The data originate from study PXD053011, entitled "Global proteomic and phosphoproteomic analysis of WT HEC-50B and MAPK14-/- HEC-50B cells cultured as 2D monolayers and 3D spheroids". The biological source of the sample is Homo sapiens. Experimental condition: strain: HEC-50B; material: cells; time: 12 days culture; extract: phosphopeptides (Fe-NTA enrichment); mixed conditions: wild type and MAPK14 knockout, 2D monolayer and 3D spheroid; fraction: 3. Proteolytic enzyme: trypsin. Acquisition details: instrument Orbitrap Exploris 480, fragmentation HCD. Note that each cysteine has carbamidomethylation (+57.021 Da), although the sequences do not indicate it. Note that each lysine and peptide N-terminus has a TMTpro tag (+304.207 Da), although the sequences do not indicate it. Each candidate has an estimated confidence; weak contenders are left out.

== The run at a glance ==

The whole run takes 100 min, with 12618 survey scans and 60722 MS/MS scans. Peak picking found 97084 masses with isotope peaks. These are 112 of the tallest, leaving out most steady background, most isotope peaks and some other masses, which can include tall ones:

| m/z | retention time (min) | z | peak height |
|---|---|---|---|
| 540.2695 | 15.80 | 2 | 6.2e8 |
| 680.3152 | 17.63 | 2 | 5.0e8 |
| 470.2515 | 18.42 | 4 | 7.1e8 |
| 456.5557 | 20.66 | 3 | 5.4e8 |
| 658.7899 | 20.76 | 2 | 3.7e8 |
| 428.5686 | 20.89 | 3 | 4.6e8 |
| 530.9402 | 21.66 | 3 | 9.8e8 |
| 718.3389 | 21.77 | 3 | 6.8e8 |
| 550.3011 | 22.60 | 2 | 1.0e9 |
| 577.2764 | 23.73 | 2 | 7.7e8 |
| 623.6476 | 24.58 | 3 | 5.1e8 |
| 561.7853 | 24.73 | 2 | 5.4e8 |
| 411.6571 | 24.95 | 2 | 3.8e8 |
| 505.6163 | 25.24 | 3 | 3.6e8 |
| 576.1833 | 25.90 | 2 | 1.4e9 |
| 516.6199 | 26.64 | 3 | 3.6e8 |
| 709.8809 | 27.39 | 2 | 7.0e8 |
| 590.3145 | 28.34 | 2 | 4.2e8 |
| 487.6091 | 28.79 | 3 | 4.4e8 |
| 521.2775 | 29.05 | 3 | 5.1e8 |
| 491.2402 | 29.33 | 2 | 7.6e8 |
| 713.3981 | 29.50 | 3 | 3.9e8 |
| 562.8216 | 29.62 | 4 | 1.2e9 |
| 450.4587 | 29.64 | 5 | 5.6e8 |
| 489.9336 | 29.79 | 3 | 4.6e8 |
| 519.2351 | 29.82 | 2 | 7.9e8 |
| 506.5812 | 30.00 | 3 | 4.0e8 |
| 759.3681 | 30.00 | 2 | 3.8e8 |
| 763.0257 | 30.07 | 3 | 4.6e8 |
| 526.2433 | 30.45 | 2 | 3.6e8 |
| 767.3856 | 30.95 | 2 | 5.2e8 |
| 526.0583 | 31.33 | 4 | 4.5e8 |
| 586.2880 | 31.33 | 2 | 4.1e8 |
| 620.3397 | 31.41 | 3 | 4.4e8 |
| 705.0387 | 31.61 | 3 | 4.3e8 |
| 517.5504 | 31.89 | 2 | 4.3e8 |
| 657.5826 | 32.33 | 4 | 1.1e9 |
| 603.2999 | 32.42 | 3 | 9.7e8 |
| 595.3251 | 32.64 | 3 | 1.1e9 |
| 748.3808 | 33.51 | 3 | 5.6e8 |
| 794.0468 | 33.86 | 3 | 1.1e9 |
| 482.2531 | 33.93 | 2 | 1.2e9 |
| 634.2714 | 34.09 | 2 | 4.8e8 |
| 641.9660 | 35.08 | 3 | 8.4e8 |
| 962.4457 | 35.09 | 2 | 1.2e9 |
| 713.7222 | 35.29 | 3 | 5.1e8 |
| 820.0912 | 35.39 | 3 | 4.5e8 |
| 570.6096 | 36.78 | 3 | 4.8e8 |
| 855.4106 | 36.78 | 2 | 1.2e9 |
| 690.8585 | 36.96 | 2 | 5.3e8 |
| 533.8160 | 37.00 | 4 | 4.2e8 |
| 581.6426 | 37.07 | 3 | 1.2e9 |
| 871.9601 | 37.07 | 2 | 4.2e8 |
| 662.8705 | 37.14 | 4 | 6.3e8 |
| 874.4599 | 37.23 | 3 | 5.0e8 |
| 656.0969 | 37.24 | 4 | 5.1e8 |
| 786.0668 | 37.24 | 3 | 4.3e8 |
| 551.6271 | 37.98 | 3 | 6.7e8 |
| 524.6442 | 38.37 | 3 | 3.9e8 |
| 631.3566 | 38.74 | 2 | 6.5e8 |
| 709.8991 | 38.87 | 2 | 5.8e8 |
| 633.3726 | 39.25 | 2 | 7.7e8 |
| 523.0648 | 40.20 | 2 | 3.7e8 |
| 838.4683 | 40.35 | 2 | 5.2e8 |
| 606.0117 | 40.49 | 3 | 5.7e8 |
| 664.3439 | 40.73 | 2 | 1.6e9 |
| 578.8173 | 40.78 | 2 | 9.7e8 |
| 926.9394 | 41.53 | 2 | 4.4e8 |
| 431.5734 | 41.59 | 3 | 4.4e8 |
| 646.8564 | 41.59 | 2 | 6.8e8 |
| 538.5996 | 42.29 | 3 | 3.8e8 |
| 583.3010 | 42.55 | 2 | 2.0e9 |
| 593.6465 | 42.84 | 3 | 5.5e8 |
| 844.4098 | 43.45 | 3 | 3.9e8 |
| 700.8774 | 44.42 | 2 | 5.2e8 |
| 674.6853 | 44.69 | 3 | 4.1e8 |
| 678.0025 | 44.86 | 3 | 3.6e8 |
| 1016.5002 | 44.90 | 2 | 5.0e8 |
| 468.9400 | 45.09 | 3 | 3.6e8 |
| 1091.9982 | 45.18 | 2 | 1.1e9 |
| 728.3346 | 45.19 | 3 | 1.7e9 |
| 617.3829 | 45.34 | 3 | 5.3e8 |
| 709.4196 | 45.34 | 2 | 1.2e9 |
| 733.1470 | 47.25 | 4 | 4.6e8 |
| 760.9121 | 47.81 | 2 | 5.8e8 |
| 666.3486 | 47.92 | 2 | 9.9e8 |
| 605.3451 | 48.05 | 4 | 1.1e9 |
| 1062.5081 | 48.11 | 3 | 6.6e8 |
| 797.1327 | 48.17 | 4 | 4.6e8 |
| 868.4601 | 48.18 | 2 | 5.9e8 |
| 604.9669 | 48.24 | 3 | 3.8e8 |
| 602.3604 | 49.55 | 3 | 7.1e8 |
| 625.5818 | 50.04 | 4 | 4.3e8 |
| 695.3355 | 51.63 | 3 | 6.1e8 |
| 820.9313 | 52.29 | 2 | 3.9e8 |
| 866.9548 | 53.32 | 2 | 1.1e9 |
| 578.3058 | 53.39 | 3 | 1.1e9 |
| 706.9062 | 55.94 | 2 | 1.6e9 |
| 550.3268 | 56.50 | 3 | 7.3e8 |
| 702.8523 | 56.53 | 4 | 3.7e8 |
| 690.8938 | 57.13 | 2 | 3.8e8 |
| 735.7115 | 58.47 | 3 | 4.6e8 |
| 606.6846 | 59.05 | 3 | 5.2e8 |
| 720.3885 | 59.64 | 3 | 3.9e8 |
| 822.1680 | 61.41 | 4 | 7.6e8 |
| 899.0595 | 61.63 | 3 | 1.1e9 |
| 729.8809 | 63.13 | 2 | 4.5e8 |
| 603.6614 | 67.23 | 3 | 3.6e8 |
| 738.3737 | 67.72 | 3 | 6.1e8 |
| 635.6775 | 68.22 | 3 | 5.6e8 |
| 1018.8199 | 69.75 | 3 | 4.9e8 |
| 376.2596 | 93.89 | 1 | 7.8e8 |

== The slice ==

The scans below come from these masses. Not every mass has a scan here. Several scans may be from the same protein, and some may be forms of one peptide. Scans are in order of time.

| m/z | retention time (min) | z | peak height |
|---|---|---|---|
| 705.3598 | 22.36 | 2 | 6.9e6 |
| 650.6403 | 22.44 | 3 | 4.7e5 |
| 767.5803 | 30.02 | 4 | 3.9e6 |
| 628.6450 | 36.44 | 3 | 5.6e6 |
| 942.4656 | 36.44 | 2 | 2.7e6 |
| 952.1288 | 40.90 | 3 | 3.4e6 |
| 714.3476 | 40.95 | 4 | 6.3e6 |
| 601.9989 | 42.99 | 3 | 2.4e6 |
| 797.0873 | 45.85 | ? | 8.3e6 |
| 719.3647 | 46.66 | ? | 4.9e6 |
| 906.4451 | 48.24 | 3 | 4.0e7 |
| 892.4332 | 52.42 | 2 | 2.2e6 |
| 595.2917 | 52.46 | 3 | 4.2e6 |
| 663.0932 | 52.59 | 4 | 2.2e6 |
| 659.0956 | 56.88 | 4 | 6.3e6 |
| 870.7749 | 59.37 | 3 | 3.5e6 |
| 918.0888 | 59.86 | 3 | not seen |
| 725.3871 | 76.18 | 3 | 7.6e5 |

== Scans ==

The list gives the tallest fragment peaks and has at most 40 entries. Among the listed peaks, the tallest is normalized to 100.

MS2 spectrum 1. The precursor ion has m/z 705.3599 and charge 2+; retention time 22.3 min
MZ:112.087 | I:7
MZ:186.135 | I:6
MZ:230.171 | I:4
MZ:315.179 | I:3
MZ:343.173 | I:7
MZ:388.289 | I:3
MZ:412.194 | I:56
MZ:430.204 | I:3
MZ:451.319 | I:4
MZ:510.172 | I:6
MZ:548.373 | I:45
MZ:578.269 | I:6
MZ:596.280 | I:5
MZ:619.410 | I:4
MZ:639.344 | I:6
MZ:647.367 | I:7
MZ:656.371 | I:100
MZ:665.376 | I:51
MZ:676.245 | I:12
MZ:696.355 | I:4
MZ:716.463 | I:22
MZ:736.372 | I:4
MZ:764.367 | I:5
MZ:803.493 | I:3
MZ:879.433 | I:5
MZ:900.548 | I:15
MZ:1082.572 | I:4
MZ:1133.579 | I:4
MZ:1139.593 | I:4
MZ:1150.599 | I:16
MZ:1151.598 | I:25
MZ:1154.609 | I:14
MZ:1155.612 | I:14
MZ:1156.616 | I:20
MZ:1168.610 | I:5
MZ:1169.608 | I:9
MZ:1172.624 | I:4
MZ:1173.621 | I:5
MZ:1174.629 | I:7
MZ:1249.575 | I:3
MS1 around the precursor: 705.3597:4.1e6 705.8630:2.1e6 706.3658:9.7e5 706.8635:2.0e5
Annotated peaks: no assignments
Assignment: none found

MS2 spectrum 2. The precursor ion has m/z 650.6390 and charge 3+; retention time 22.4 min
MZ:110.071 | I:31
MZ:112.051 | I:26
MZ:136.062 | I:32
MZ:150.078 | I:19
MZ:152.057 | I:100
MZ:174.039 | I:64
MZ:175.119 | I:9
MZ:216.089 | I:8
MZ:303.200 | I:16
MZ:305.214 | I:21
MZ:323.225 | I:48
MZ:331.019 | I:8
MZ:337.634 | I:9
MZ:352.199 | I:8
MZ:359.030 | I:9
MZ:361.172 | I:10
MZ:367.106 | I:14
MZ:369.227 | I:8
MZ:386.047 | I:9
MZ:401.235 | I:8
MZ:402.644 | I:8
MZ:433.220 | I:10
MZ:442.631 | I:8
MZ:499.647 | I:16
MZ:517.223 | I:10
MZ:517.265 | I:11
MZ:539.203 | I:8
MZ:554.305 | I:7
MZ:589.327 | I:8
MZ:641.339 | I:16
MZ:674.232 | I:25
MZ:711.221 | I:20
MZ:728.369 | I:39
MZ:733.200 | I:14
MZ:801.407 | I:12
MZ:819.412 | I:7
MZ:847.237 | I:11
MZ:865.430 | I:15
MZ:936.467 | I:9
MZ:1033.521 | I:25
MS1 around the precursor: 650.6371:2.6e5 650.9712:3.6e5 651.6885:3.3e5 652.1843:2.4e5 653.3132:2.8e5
Annotated peaks:
ion	m/z
y(7)	728.37
Imm-H	110.07
y(10)	1033.52
intact tag	305.21
y(6)	641.34
y(8)	865.43
y(10)^2	517.27
y(8)^2	433.22
y(9)	936.47
y(1)	175.12
y(3)	369.23
y(3)-17	352.20
b(3)-18	589.33
b(5)-98	819.41
y(5)	554.31
Assignment: SSQET[Phospho]PAHSSGQPPR (confidence 40%) or SS[Phospho]QETPAHSSGQPPR (confidence 30%) or S[Phospho]SQETPAHSSGQPPR (confidence 25%)
From: SWI/SNF-related matrix-associated actin-dependent regulator of chromatin subfamily A-like protein 1 (SMARCAL1, Q9NZC9)

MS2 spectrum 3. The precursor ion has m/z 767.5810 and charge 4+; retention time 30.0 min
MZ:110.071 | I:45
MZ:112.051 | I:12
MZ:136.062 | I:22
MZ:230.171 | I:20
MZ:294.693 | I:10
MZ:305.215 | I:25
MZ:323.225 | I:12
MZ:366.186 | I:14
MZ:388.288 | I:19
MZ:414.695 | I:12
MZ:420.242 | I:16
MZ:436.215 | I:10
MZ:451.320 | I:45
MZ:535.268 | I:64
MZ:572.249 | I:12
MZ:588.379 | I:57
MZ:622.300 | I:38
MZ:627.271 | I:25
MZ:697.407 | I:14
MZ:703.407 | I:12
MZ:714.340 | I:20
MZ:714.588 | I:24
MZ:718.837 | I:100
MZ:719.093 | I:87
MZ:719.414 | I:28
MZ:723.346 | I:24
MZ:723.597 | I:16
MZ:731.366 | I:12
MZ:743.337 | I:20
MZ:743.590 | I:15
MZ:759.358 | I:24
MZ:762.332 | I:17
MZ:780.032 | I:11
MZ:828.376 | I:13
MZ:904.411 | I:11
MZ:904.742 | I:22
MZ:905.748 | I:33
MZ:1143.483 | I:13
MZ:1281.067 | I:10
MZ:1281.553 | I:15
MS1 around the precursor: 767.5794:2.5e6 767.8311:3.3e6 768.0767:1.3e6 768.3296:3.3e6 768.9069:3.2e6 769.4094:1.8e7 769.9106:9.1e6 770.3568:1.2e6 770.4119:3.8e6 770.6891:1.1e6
Annotated peaks:
ion	m/z
intact tag	305.22
b(3)	714.34
b(1)	420.24
b(8)	1143.48
y(11)-18^2	572.25
Assignment: DT[Phospho]LEGAGDTSEVMDTQAGSVDEENGR (confidence 60%) or none of these (confidence 40%)
From: Set1/Ash2 histone methyltransferase complex subunit ASH2 (ASH2L, Q9UBL3), if the peptide is right

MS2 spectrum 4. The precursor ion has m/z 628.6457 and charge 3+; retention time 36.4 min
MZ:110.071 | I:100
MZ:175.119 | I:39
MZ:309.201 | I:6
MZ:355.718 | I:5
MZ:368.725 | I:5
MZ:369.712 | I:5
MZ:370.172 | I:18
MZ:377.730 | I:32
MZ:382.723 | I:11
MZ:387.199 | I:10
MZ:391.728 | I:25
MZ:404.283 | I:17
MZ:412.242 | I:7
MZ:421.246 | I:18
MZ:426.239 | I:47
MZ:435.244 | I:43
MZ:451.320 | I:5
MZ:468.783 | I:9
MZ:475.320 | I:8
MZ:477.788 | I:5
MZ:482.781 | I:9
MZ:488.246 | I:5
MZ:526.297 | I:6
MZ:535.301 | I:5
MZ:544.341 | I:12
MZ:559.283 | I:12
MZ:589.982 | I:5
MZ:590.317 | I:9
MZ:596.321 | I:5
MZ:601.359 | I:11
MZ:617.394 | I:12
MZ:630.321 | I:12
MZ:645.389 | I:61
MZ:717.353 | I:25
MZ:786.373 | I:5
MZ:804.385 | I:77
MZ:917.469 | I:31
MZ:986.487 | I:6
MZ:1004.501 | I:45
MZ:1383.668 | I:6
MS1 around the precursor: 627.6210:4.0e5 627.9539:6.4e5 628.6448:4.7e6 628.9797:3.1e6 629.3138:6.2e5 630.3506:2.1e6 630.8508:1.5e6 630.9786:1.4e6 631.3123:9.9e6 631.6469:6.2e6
Annotated peaks:
ion	m/z
Imm-H	110.07
y(8)	804.39
b(4)-98	645.39
y(10)	1004.50
b(6)-98^2	435.24
y(1)	175.12
y(9)	917.47
b(5)-98^2	391.73
y(7)	717.35
y(3)-17	370.17
b(1)	404.28
y(6)	630.32
y(5)	559.28
b(3)-98	544.34
y(3)	387.20
b(2)	475.32
y(10)-18	986.49
y(8)-18	786.37
y(4)	488.25
b(8)-98^2	535.30
Assignment: VAS[Phospho]THSISSAATPDR (confidence 85%) or VAST[Phospho]HSISSAATPDR (confidence 10%)
From: MAP/microtubule affinity-regulating kinase 3 (MARK3, P27448)

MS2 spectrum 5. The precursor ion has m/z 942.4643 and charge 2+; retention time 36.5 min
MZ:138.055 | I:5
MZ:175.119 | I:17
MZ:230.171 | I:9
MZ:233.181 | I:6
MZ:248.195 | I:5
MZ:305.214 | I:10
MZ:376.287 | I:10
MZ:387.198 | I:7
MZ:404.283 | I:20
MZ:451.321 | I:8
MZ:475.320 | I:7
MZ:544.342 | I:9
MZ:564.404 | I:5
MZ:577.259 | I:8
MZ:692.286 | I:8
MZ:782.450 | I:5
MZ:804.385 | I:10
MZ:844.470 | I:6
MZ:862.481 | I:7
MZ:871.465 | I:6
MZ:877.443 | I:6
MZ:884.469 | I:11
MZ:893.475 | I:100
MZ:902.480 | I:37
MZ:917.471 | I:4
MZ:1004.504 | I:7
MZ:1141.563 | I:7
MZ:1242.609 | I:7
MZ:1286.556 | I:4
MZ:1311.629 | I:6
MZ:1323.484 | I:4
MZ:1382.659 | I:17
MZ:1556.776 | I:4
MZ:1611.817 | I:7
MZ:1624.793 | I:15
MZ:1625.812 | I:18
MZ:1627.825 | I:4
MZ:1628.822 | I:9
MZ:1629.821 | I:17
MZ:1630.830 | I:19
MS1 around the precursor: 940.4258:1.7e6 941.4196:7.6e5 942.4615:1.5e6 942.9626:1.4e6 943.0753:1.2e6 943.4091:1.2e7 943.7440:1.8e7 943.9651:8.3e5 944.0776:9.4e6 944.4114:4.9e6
The same neutral mass as scan 4, at another charge and at about the same time. Shared peaks include scan 4's b(1), b(2), y(1), y(3), y(8), y(9) and y(10).
Annotated peaks:
ion	m/z
parent-98^2	893.48
b(1)	404.28
y(14)-98	1382.66
y(1)	175.12
a(1)	376.29
y(8)	804.39
intact tag	305.21
b(3)-98	544.34
b(2)	475.32
y(10)	1004.50
y(12)	1242.61
y(3)	387.20
y(11)	1141.56
y(13)-98	1311.63
b(5)-98	782.45
y(9)	917.47
Assignment: VAS[Phospho]THSISSAATPDR (confidence 98%)
From: MAP/microtubule affinity-regulating kinase 3 (MARK3, P27448)

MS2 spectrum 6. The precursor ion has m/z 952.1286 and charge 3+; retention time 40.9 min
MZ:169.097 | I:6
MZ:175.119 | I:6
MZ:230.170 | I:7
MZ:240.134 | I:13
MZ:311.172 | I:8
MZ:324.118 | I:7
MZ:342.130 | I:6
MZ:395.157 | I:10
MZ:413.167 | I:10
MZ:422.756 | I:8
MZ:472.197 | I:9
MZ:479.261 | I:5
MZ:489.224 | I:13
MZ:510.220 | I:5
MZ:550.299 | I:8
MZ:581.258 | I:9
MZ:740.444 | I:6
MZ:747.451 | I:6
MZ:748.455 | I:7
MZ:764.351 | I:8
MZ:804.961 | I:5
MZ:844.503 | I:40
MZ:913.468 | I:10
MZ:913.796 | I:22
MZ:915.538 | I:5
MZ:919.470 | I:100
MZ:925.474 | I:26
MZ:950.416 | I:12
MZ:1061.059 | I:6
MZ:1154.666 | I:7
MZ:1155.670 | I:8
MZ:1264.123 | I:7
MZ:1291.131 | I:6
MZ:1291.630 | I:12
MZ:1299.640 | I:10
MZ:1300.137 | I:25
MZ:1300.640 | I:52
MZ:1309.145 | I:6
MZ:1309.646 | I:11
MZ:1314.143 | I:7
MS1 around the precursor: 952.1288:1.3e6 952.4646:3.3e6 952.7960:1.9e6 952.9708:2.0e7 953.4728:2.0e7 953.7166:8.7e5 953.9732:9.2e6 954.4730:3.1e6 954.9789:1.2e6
Annotated peaks:
ion	m/z
parent-98^3	919.47
y(4)	489.22
y(8)	950.42
y(4)-17	472.20
y(6)	764.35
y(1)	175.12
b(13)-98^2	1061.06
b(7)^2	740.44
b(8)^2	804.96
Assignment: RSEQLKEES[Phospho]EGEQFPGCR (confidence 90%)
From: Spondin-1 (SPON1, Q9HCB6)

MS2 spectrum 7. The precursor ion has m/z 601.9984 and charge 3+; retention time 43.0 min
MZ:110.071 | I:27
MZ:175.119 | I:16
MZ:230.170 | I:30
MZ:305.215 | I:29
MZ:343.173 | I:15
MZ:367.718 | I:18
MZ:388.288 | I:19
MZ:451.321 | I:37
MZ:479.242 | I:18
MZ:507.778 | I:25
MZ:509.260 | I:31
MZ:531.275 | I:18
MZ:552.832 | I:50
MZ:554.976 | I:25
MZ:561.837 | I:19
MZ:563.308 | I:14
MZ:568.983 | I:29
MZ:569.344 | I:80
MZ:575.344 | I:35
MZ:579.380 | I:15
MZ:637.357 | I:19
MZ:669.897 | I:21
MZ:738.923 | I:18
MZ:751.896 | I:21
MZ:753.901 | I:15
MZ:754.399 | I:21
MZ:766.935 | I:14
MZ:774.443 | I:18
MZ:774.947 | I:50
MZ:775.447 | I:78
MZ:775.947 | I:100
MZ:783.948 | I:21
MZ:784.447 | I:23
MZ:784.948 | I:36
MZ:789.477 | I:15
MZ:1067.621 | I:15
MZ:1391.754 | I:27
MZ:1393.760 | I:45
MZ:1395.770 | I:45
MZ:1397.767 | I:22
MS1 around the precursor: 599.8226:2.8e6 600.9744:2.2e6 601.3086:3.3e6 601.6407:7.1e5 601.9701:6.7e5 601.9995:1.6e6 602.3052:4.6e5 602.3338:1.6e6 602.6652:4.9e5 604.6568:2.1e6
Annotated peaks:
ion	m/z
parent-98^3	569.34
y(1)	451.32
intact tag	305.22
b(6)-98^2	507.78
b(3)^2	367.72
y(2)	579.38
Assignment: CLRNPS[Phospho]IQK (confidence 90%)
From: Spondin-1 (SPON1, Q9HCB6)

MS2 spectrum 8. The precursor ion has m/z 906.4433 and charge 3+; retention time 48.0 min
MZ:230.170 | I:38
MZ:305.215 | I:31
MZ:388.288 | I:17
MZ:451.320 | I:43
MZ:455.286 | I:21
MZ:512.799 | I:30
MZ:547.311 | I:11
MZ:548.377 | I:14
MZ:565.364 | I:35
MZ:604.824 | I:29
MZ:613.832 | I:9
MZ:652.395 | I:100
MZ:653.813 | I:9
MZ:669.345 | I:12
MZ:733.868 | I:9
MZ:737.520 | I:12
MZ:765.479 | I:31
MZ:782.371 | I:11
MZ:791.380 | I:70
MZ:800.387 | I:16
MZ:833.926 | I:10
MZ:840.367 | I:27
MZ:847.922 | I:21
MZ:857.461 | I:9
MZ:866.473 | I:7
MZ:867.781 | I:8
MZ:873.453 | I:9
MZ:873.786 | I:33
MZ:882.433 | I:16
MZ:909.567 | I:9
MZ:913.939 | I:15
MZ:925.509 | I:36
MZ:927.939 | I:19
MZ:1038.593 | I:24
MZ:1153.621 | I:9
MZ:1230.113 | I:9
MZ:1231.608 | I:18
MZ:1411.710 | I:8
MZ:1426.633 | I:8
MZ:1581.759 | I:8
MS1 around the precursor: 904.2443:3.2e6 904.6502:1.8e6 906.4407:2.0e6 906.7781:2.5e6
Annotated peaks:
ion	m/z
y(3)	652.40
b(9)-98^2	791.38
y(1)	451.32
y(5)	925.51
y(2)	565.36
parent-98^3	873.79
intact tag	305.22
y(4)	765.48
b(4)^2	512.80
b(6)-98^2	604.82
b(9)^2	840.37
y(6)	1038.59
b(3)^2	455.29
b(10)-98^2	847.92
b(11)-98^2	927.94
b(1)	737.52
b(7)-98^2	669.35
b(5)-98^2	547.31
y(7)	1153.62
b(8)-98^2	733.87
b(3)	909.57
b(6)^2	653.81
b(9)-98	1581.76
y(9)	1411.71
Assignment: KGDDS[Phospho]DEEDLCISNK (confidence 99%)
From: StAR-related lipid transfer protein 13 (STARD13, Q9Y3M8)

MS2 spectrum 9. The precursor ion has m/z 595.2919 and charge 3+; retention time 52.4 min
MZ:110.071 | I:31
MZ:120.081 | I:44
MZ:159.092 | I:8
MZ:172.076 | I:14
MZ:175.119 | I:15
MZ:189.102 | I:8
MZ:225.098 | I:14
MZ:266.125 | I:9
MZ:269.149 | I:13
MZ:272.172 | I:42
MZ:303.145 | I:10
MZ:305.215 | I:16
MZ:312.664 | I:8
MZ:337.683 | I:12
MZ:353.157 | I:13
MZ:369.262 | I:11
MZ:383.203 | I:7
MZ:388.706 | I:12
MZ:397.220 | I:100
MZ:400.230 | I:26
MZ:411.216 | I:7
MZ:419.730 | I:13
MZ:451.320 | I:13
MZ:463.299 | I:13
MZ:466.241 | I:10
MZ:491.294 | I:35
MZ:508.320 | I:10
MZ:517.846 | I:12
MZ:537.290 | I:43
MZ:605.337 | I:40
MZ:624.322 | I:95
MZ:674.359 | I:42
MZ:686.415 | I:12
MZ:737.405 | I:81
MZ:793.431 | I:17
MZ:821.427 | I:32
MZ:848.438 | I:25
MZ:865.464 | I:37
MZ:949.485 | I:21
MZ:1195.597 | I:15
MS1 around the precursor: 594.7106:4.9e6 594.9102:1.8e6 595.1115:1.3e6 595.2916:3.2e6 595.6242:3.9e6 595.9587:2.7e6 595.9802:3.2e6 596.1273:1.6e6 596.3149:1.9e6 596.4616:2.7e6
Annotated peaks:
ion	m/z
y(5)	624.32
y(6)	737.41
Imm-F	120.08
y(4)	537.29
b(3)-98	674.36
y(2)	272.17
b(2)	605.34
y(7)	865.46
b(1)	491.29
b(4)-98	821.43
Imm-H	110.07
y(3)	400.23
y(7)-17	848.44
b(5)-98	949.49
intact tag	305.22
y(1)	175.12
y(10)-98	1195.60
SH internal	225.10
y(4)^2	269.15
SHQ internal	353.16
a(1)	463.30
QLSH internal	466.24
HQ internal	266.13
y(5)^2	312.66
Imm-W	159.09
y(3)-17	383.20
Assignment: WNS[Phospho]FQLSHQPR (confidence 99%)
From: StAR-related lipid transfer protein 13 (STARD13, Q9Y3M8)

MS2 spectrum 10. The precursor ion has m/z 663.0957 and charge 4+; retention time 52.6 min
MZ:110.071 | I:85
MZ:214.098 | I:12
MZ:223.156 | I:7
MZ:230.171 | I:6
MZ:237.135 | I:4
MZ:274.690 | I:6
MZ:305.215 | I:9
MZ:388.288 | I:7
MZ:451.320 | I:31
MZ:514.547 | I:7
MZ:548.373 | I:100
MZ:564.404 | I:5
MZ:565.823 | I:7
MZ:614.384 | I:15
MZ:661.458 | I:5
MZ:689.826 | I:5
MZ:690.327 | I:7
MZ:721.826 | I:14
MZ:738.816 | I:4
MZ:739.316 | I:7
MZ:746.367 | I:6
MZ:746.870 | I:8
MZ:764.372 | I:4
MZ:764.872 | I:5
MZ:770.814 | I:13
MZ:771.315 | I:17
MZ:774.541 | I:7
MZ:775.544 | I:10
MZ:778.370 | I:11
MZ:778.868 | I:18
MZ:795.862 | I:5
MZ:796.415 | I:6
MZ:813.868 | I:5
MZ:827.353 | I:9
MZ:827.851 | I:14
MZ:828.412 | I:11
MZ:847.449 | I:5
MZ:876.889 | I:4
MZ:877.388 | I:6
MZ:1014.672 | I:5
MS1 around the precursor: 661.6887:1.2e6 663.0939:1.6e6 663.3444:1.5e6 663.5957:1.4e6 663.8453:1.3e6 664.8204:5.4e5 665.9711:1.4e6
Annotated peaks:
ion	m/z
y(2)	548.37
Imm-H	110.07
y(1)	451.32
b(10)-98^2 iso1	778.87
b(9)^2 iso1	771.32
b(10)^2 iso1	827.85
b(9)-98^2	721.83
b(9)^2	770.81
b(10)-98^2	778.37
intact tag	305.22
b(10)^2	827.35
b(11)^2 iso1	877.39
y(2)^2	274.69
y(3)	661.46
VH internal	237.14
b(11)^2	876.89
Assignment: M[Oxidation]HEFHS[Phospho]QENLVVHIPK (confidence 90%)
From: StAR-related lipid transfer protein 13 (STARD13, Q9Y3M8)

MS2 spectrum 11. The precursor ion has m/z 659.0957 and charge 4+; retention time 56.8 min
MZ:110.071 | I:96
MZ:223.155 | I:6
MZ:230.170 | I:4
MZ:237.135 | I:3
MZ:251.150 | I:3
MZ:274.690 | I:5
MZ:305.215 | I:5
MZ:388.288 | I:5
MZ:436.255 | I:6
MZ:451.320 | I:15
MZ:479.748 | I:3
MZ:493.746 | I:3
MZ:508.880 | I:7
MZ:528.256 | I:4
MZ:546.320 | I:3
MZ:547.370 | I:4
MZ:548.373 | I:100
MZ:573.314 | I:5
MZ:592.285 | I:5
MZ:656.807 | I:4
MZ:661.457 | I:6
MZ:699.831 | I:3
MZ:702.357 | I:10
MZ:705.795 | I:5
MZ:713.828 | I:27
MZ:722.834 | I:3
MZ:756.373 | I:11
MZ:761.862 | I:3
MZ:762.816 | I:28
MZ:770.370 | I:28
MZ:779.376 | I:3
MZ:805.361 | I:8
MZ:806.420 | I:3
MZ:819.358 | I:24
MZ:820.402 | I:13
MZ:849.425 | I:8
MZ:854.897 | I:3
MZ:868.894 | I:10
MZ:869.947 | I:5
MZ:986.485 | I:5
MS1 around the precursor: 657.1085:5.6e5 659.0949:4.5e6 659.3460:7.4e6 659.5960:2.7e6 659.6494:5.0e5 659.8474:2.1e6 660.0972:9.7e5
Relative to scan 10, this peptide measures about 16.00 Da lighter. The peaks in common include scan 10's y(1), y(2), y(2)^2 and y(3). Moved by the same mass, divided by the ion's charge: scan 10's b(9)^2 to 762.82, b(10)^2 to 819.36, b(11)^2 to 868.89.
Annotated peaks:
ion	m/z
y(2)	548.37
Imm-H	110.07
b(10)-98^2	770.37
b(9)^2	762.82
b(9)-98^2	713.83
b(10)^2	819.36
y(1)	451.32
b(11)^2	868.89
b(3)	702.36
b(4)	849.43
b(9)^3	508.88
HI-28 internal	223.16
b(1)	436.26
y(3)	661.46
b(8)^2	705.80
y(2)^2	274.69
b(7)-98^2	592.29
b(2)	573.31
intact tag	305.22
b(5)	986.49
b(8)-98^2	656.81
b(6)-98^2	528.26
VH internal	237.14
b(5)^2	493.75
HI internal	251.15
Assignment: MHEFHS[Phospho]QENLVVHIPK (confidence 99%)
From: StAR-related lipid transfer protein 13 (STARD13, Q9Y3M8)

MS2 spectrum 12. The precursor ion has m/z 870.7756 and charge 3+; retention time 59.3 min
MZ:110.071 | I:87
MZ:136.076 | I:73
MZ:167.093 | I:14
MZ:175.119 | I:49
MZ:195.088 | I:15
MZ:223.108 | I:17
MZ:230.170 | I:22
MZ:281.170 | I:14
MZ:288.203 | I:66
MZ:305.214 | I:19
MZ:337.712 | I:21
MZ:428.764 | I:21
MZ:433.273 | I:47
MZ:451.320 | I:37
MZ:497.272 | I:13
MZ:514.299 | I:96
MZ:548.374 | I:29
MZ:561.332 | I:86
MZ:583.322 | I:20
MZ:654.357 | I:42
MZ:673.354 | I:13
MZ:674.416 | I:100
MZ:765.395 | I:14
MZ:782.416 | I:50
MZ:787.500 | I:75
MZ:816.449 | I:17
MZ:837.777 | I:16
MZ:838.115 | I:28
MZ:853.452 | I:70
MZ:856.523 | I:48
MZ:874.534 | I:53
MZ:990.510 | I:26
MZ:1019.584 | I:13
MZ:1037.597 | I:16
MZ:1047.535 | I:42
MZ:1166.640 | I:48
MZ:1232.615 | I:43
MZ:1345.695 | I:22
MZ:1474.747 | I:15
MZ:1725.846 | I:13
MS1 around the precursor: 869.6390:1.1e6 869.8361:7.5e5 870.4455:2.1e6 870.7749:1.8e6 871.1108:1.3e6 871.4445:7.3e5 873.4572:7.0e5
Annotated peaks:
ion	m/z
b(3)	674.42
y(4)	514.30
Imm-H	110.07
b(2)	561.33
b(4)	787.50
Imm-Y	136.08
y(8)-98	853.45
y(2)	288.20
b(5)	874.53
y(7)-98	782.42
y(1)	175.12
b(5)-18	856.52
b(7)	1166.64
b(1)	433.27
y(12)-98	1232.62
y(10)-98	1047.54
y(6)-98	654.36
parent-98^3 iso1	838.12
y(9)-98	990.51
y(13)-98	1345.70
y(5)-98	583.32
intact tag	305.21
parent-98^3	837.78
b(6)	1037.60
GH internal	195.09
y(14)-98	1474.75
GH-28 internal	167.09
b(6)-18	1019.58
y(13)-98^2	673.35
y(4)-17	497.27
Assignment: QQLLSYELGQGHAQAS[Phospho]PEIR isolated at M+1 (confidence 99%)
From: SWI/SNF-related matrix-associated actin-dependent regulator of chromatin subfamily A-like protein 1 (SMARCAL1, Q9NZC9)

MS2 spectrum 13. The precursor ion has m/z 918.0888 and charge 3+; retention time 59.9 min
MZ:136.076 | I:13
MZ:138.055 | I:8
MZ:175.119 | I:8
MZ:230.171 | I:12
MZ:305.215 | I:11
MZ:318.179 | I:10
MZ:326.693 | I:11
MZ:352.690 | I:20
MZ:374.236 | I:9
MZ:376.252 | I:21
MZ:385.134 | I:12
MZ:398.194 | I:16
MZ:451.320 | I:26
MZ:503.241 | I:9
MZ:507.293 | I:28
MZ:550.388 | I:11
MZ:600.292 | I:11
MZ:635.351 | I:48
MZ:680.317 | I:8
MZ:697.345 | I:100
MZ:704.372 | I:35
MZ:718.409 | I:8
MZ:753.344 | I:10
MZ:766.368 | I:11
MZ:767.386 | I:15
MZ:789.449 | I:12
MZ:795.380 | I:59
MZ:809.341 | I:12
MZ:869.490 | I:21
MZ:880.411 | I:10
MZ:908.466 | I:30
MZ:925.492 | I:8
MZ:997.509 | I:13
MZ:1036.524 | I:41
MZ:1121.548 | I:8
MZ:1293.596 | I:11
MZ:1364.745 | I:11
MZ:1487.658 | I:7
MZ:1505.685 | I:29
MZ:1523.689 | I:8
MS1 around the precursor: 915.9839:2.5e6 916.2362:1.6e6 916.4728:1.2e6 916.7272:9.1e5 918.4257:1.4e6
Annotated peaks:
ion	m/z
y(6)	697.35
b(4)	795.38
b(3)	635.35
b(6)	1036.52
b(5)	908.47
y(14)-98	1505.69
b(2)	507.29
b(1)	376.25
a(4)	767.39
PN[Deamidated]GD internal	385.13
y(12)-98	1293.60
intact tag	305.22
y(7)-98	766.37
y(5)	600.29
y(8)-98	880.41
y(14)-98^2	753.34
y(4)	503.24
y(6)-17	680.32
y(10)-98	1121.55
y(1)	175.12
Assignment: AMQCIQIPN[Deamidated]GDLQNS[Phospho]PPPACR (confidence 90%)
From: StAR-related lipid transfer protein 13 (STARD13, Q9Y3M8)

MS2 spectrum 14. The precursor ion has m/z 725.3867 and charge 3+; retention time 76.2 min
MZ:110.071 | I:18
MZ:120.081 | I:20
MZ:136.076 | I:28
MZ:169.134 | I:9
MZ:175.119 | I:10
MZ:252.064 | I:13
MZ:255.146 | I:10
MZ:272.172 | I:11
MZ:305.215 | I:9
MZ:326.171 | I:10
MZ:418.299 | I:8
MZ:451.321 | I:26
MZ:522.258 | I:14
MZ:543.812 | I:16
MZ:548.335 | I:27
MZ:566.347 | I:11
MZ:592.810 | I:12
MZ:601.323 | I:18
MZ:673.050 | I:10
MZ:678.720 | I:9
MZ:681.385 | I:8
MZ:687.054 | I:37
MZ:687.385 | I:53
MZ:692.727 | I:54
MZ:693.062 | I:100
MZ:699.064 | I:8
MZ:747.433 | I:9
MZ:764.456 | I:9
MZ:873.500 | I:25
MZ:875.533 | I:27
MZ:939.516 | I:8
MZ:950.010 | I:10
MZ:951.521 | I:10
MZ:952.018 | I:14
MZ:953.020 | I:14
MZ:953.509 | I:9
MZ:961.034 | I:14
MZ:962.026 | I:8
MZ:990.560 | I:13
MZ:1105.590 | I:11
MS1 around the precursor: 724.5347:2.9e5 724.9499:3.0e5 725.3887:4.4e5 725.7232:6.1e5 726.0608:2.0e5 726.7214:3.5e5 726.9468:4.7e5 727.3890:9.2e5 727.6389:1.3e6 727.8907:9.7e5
Annotated peaks:
ion	m/z
parent-98^3 iso1	693.06
parent-98^3	692.73
Imm-Y	136.08
y(7)	875.53
b(7)-98^2	601.32
b(6)-98^2	543.81
b(13)-98^2 iso1	952.02
y(8)	990.56
y(9)	1105.59
y(2)	272.17
b(13)-98^2	951.52
y(1)	175.12
y(2)-17	255.15
intact tag	305.22
Assignment: RWS[Phospho]RVDDLYTLLPR (confidence 90%)
From: StAR-related lipid transfer protein 13 (STARD13, Q9Y3M8)

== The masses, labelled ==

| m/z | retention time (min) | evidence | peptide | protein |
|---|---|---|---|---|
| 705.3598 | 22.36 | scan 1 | unknown | - |
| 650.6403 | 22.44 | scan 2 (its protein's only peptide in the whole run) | SSQET[Phospho]PAHSSGQPPR (site uncertain) | SMARCAL1 (rests on one peptide) |
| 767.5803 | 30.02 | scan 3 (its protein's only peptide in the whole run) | DT[Phospho]LEGAGDTSEVMDTQAGSVDEENGR (uncertain) | ASH2L, if the peptide is right (rests on one peptide) |
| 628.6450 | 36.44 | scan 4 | VAS[Phospho]THSISSAATPDR (site uncertain) | MARK3 |
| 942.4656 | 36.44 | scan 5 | VAS[Phospho]THSISSAATPDR | MARK3 |
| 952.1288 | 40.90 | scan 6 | RSEQLKEES[Phospho]EGEQFPGCR | SPON1 |
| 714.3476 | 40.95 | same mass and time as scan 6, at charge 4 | RSEQLKEES[Phospho]EGEQFPGCR | SPON1 |
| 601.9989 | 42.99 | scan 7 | CLRNPS[Phospho]IQK | SPON1 |
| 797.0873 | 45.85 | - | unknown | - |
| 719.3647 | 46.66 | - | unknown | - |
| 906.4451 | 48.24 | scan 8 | KGDDS[Phospho]DEEDLCISNK | STARD13 |
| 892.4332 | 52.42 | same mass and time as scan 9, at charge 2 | WNS[Phospho]FQLSHQPR | STARD13 |
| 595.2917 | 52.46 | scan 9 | WNS[Phospho]FQLSHQPR | STARD13 |
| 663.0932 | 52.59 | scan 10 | M[Oxidation]HEFHS[Phospho]QENLVVHIPK | STARD13 |
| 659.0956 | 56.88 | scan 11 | MHEFHS[Phospho]QENLVVHIPK | STARD13 |
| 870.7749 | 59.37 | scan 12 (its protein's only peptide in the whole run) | QQLLSYELGQGHAQAS[Phospho]PEIR isolated at M+1 | SMARCAL1 (rests on one peptide) |
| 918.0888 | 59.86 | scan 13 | AMQCIQIPN[Deamidated]GDLQNS[Phospho]PPPACR | STARD13 |
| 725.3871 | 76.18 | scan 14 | RWS[Phospho]RVDDLYTLLPR | STARD13 |

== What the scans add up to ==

- Scans 2 and 12: 2 peptides of SWI/SNF-related matrix-associated actin-dependent regulator of chromatin subfamily A-like protein 1 (SMARCAL1, Q9NZC9). These scans cover residues 136-155 and 172-186 of its 954 residues.
- Scans 6 and 7: 2 peptides of Spondin-1 (SPON1, Q9HCB6). These scans cover residues 720-728 and 739-756 of its 807 residues.
- Scans 8, 9, 10, 11, 13 and 14: 5 peptides of StAR-related lipid transfer protein 13 (STARD13, Q9Y3M8). These scans cover residues 129-143, 152-165, 300-320, 384-399 and 587-597 of its 1113 residues.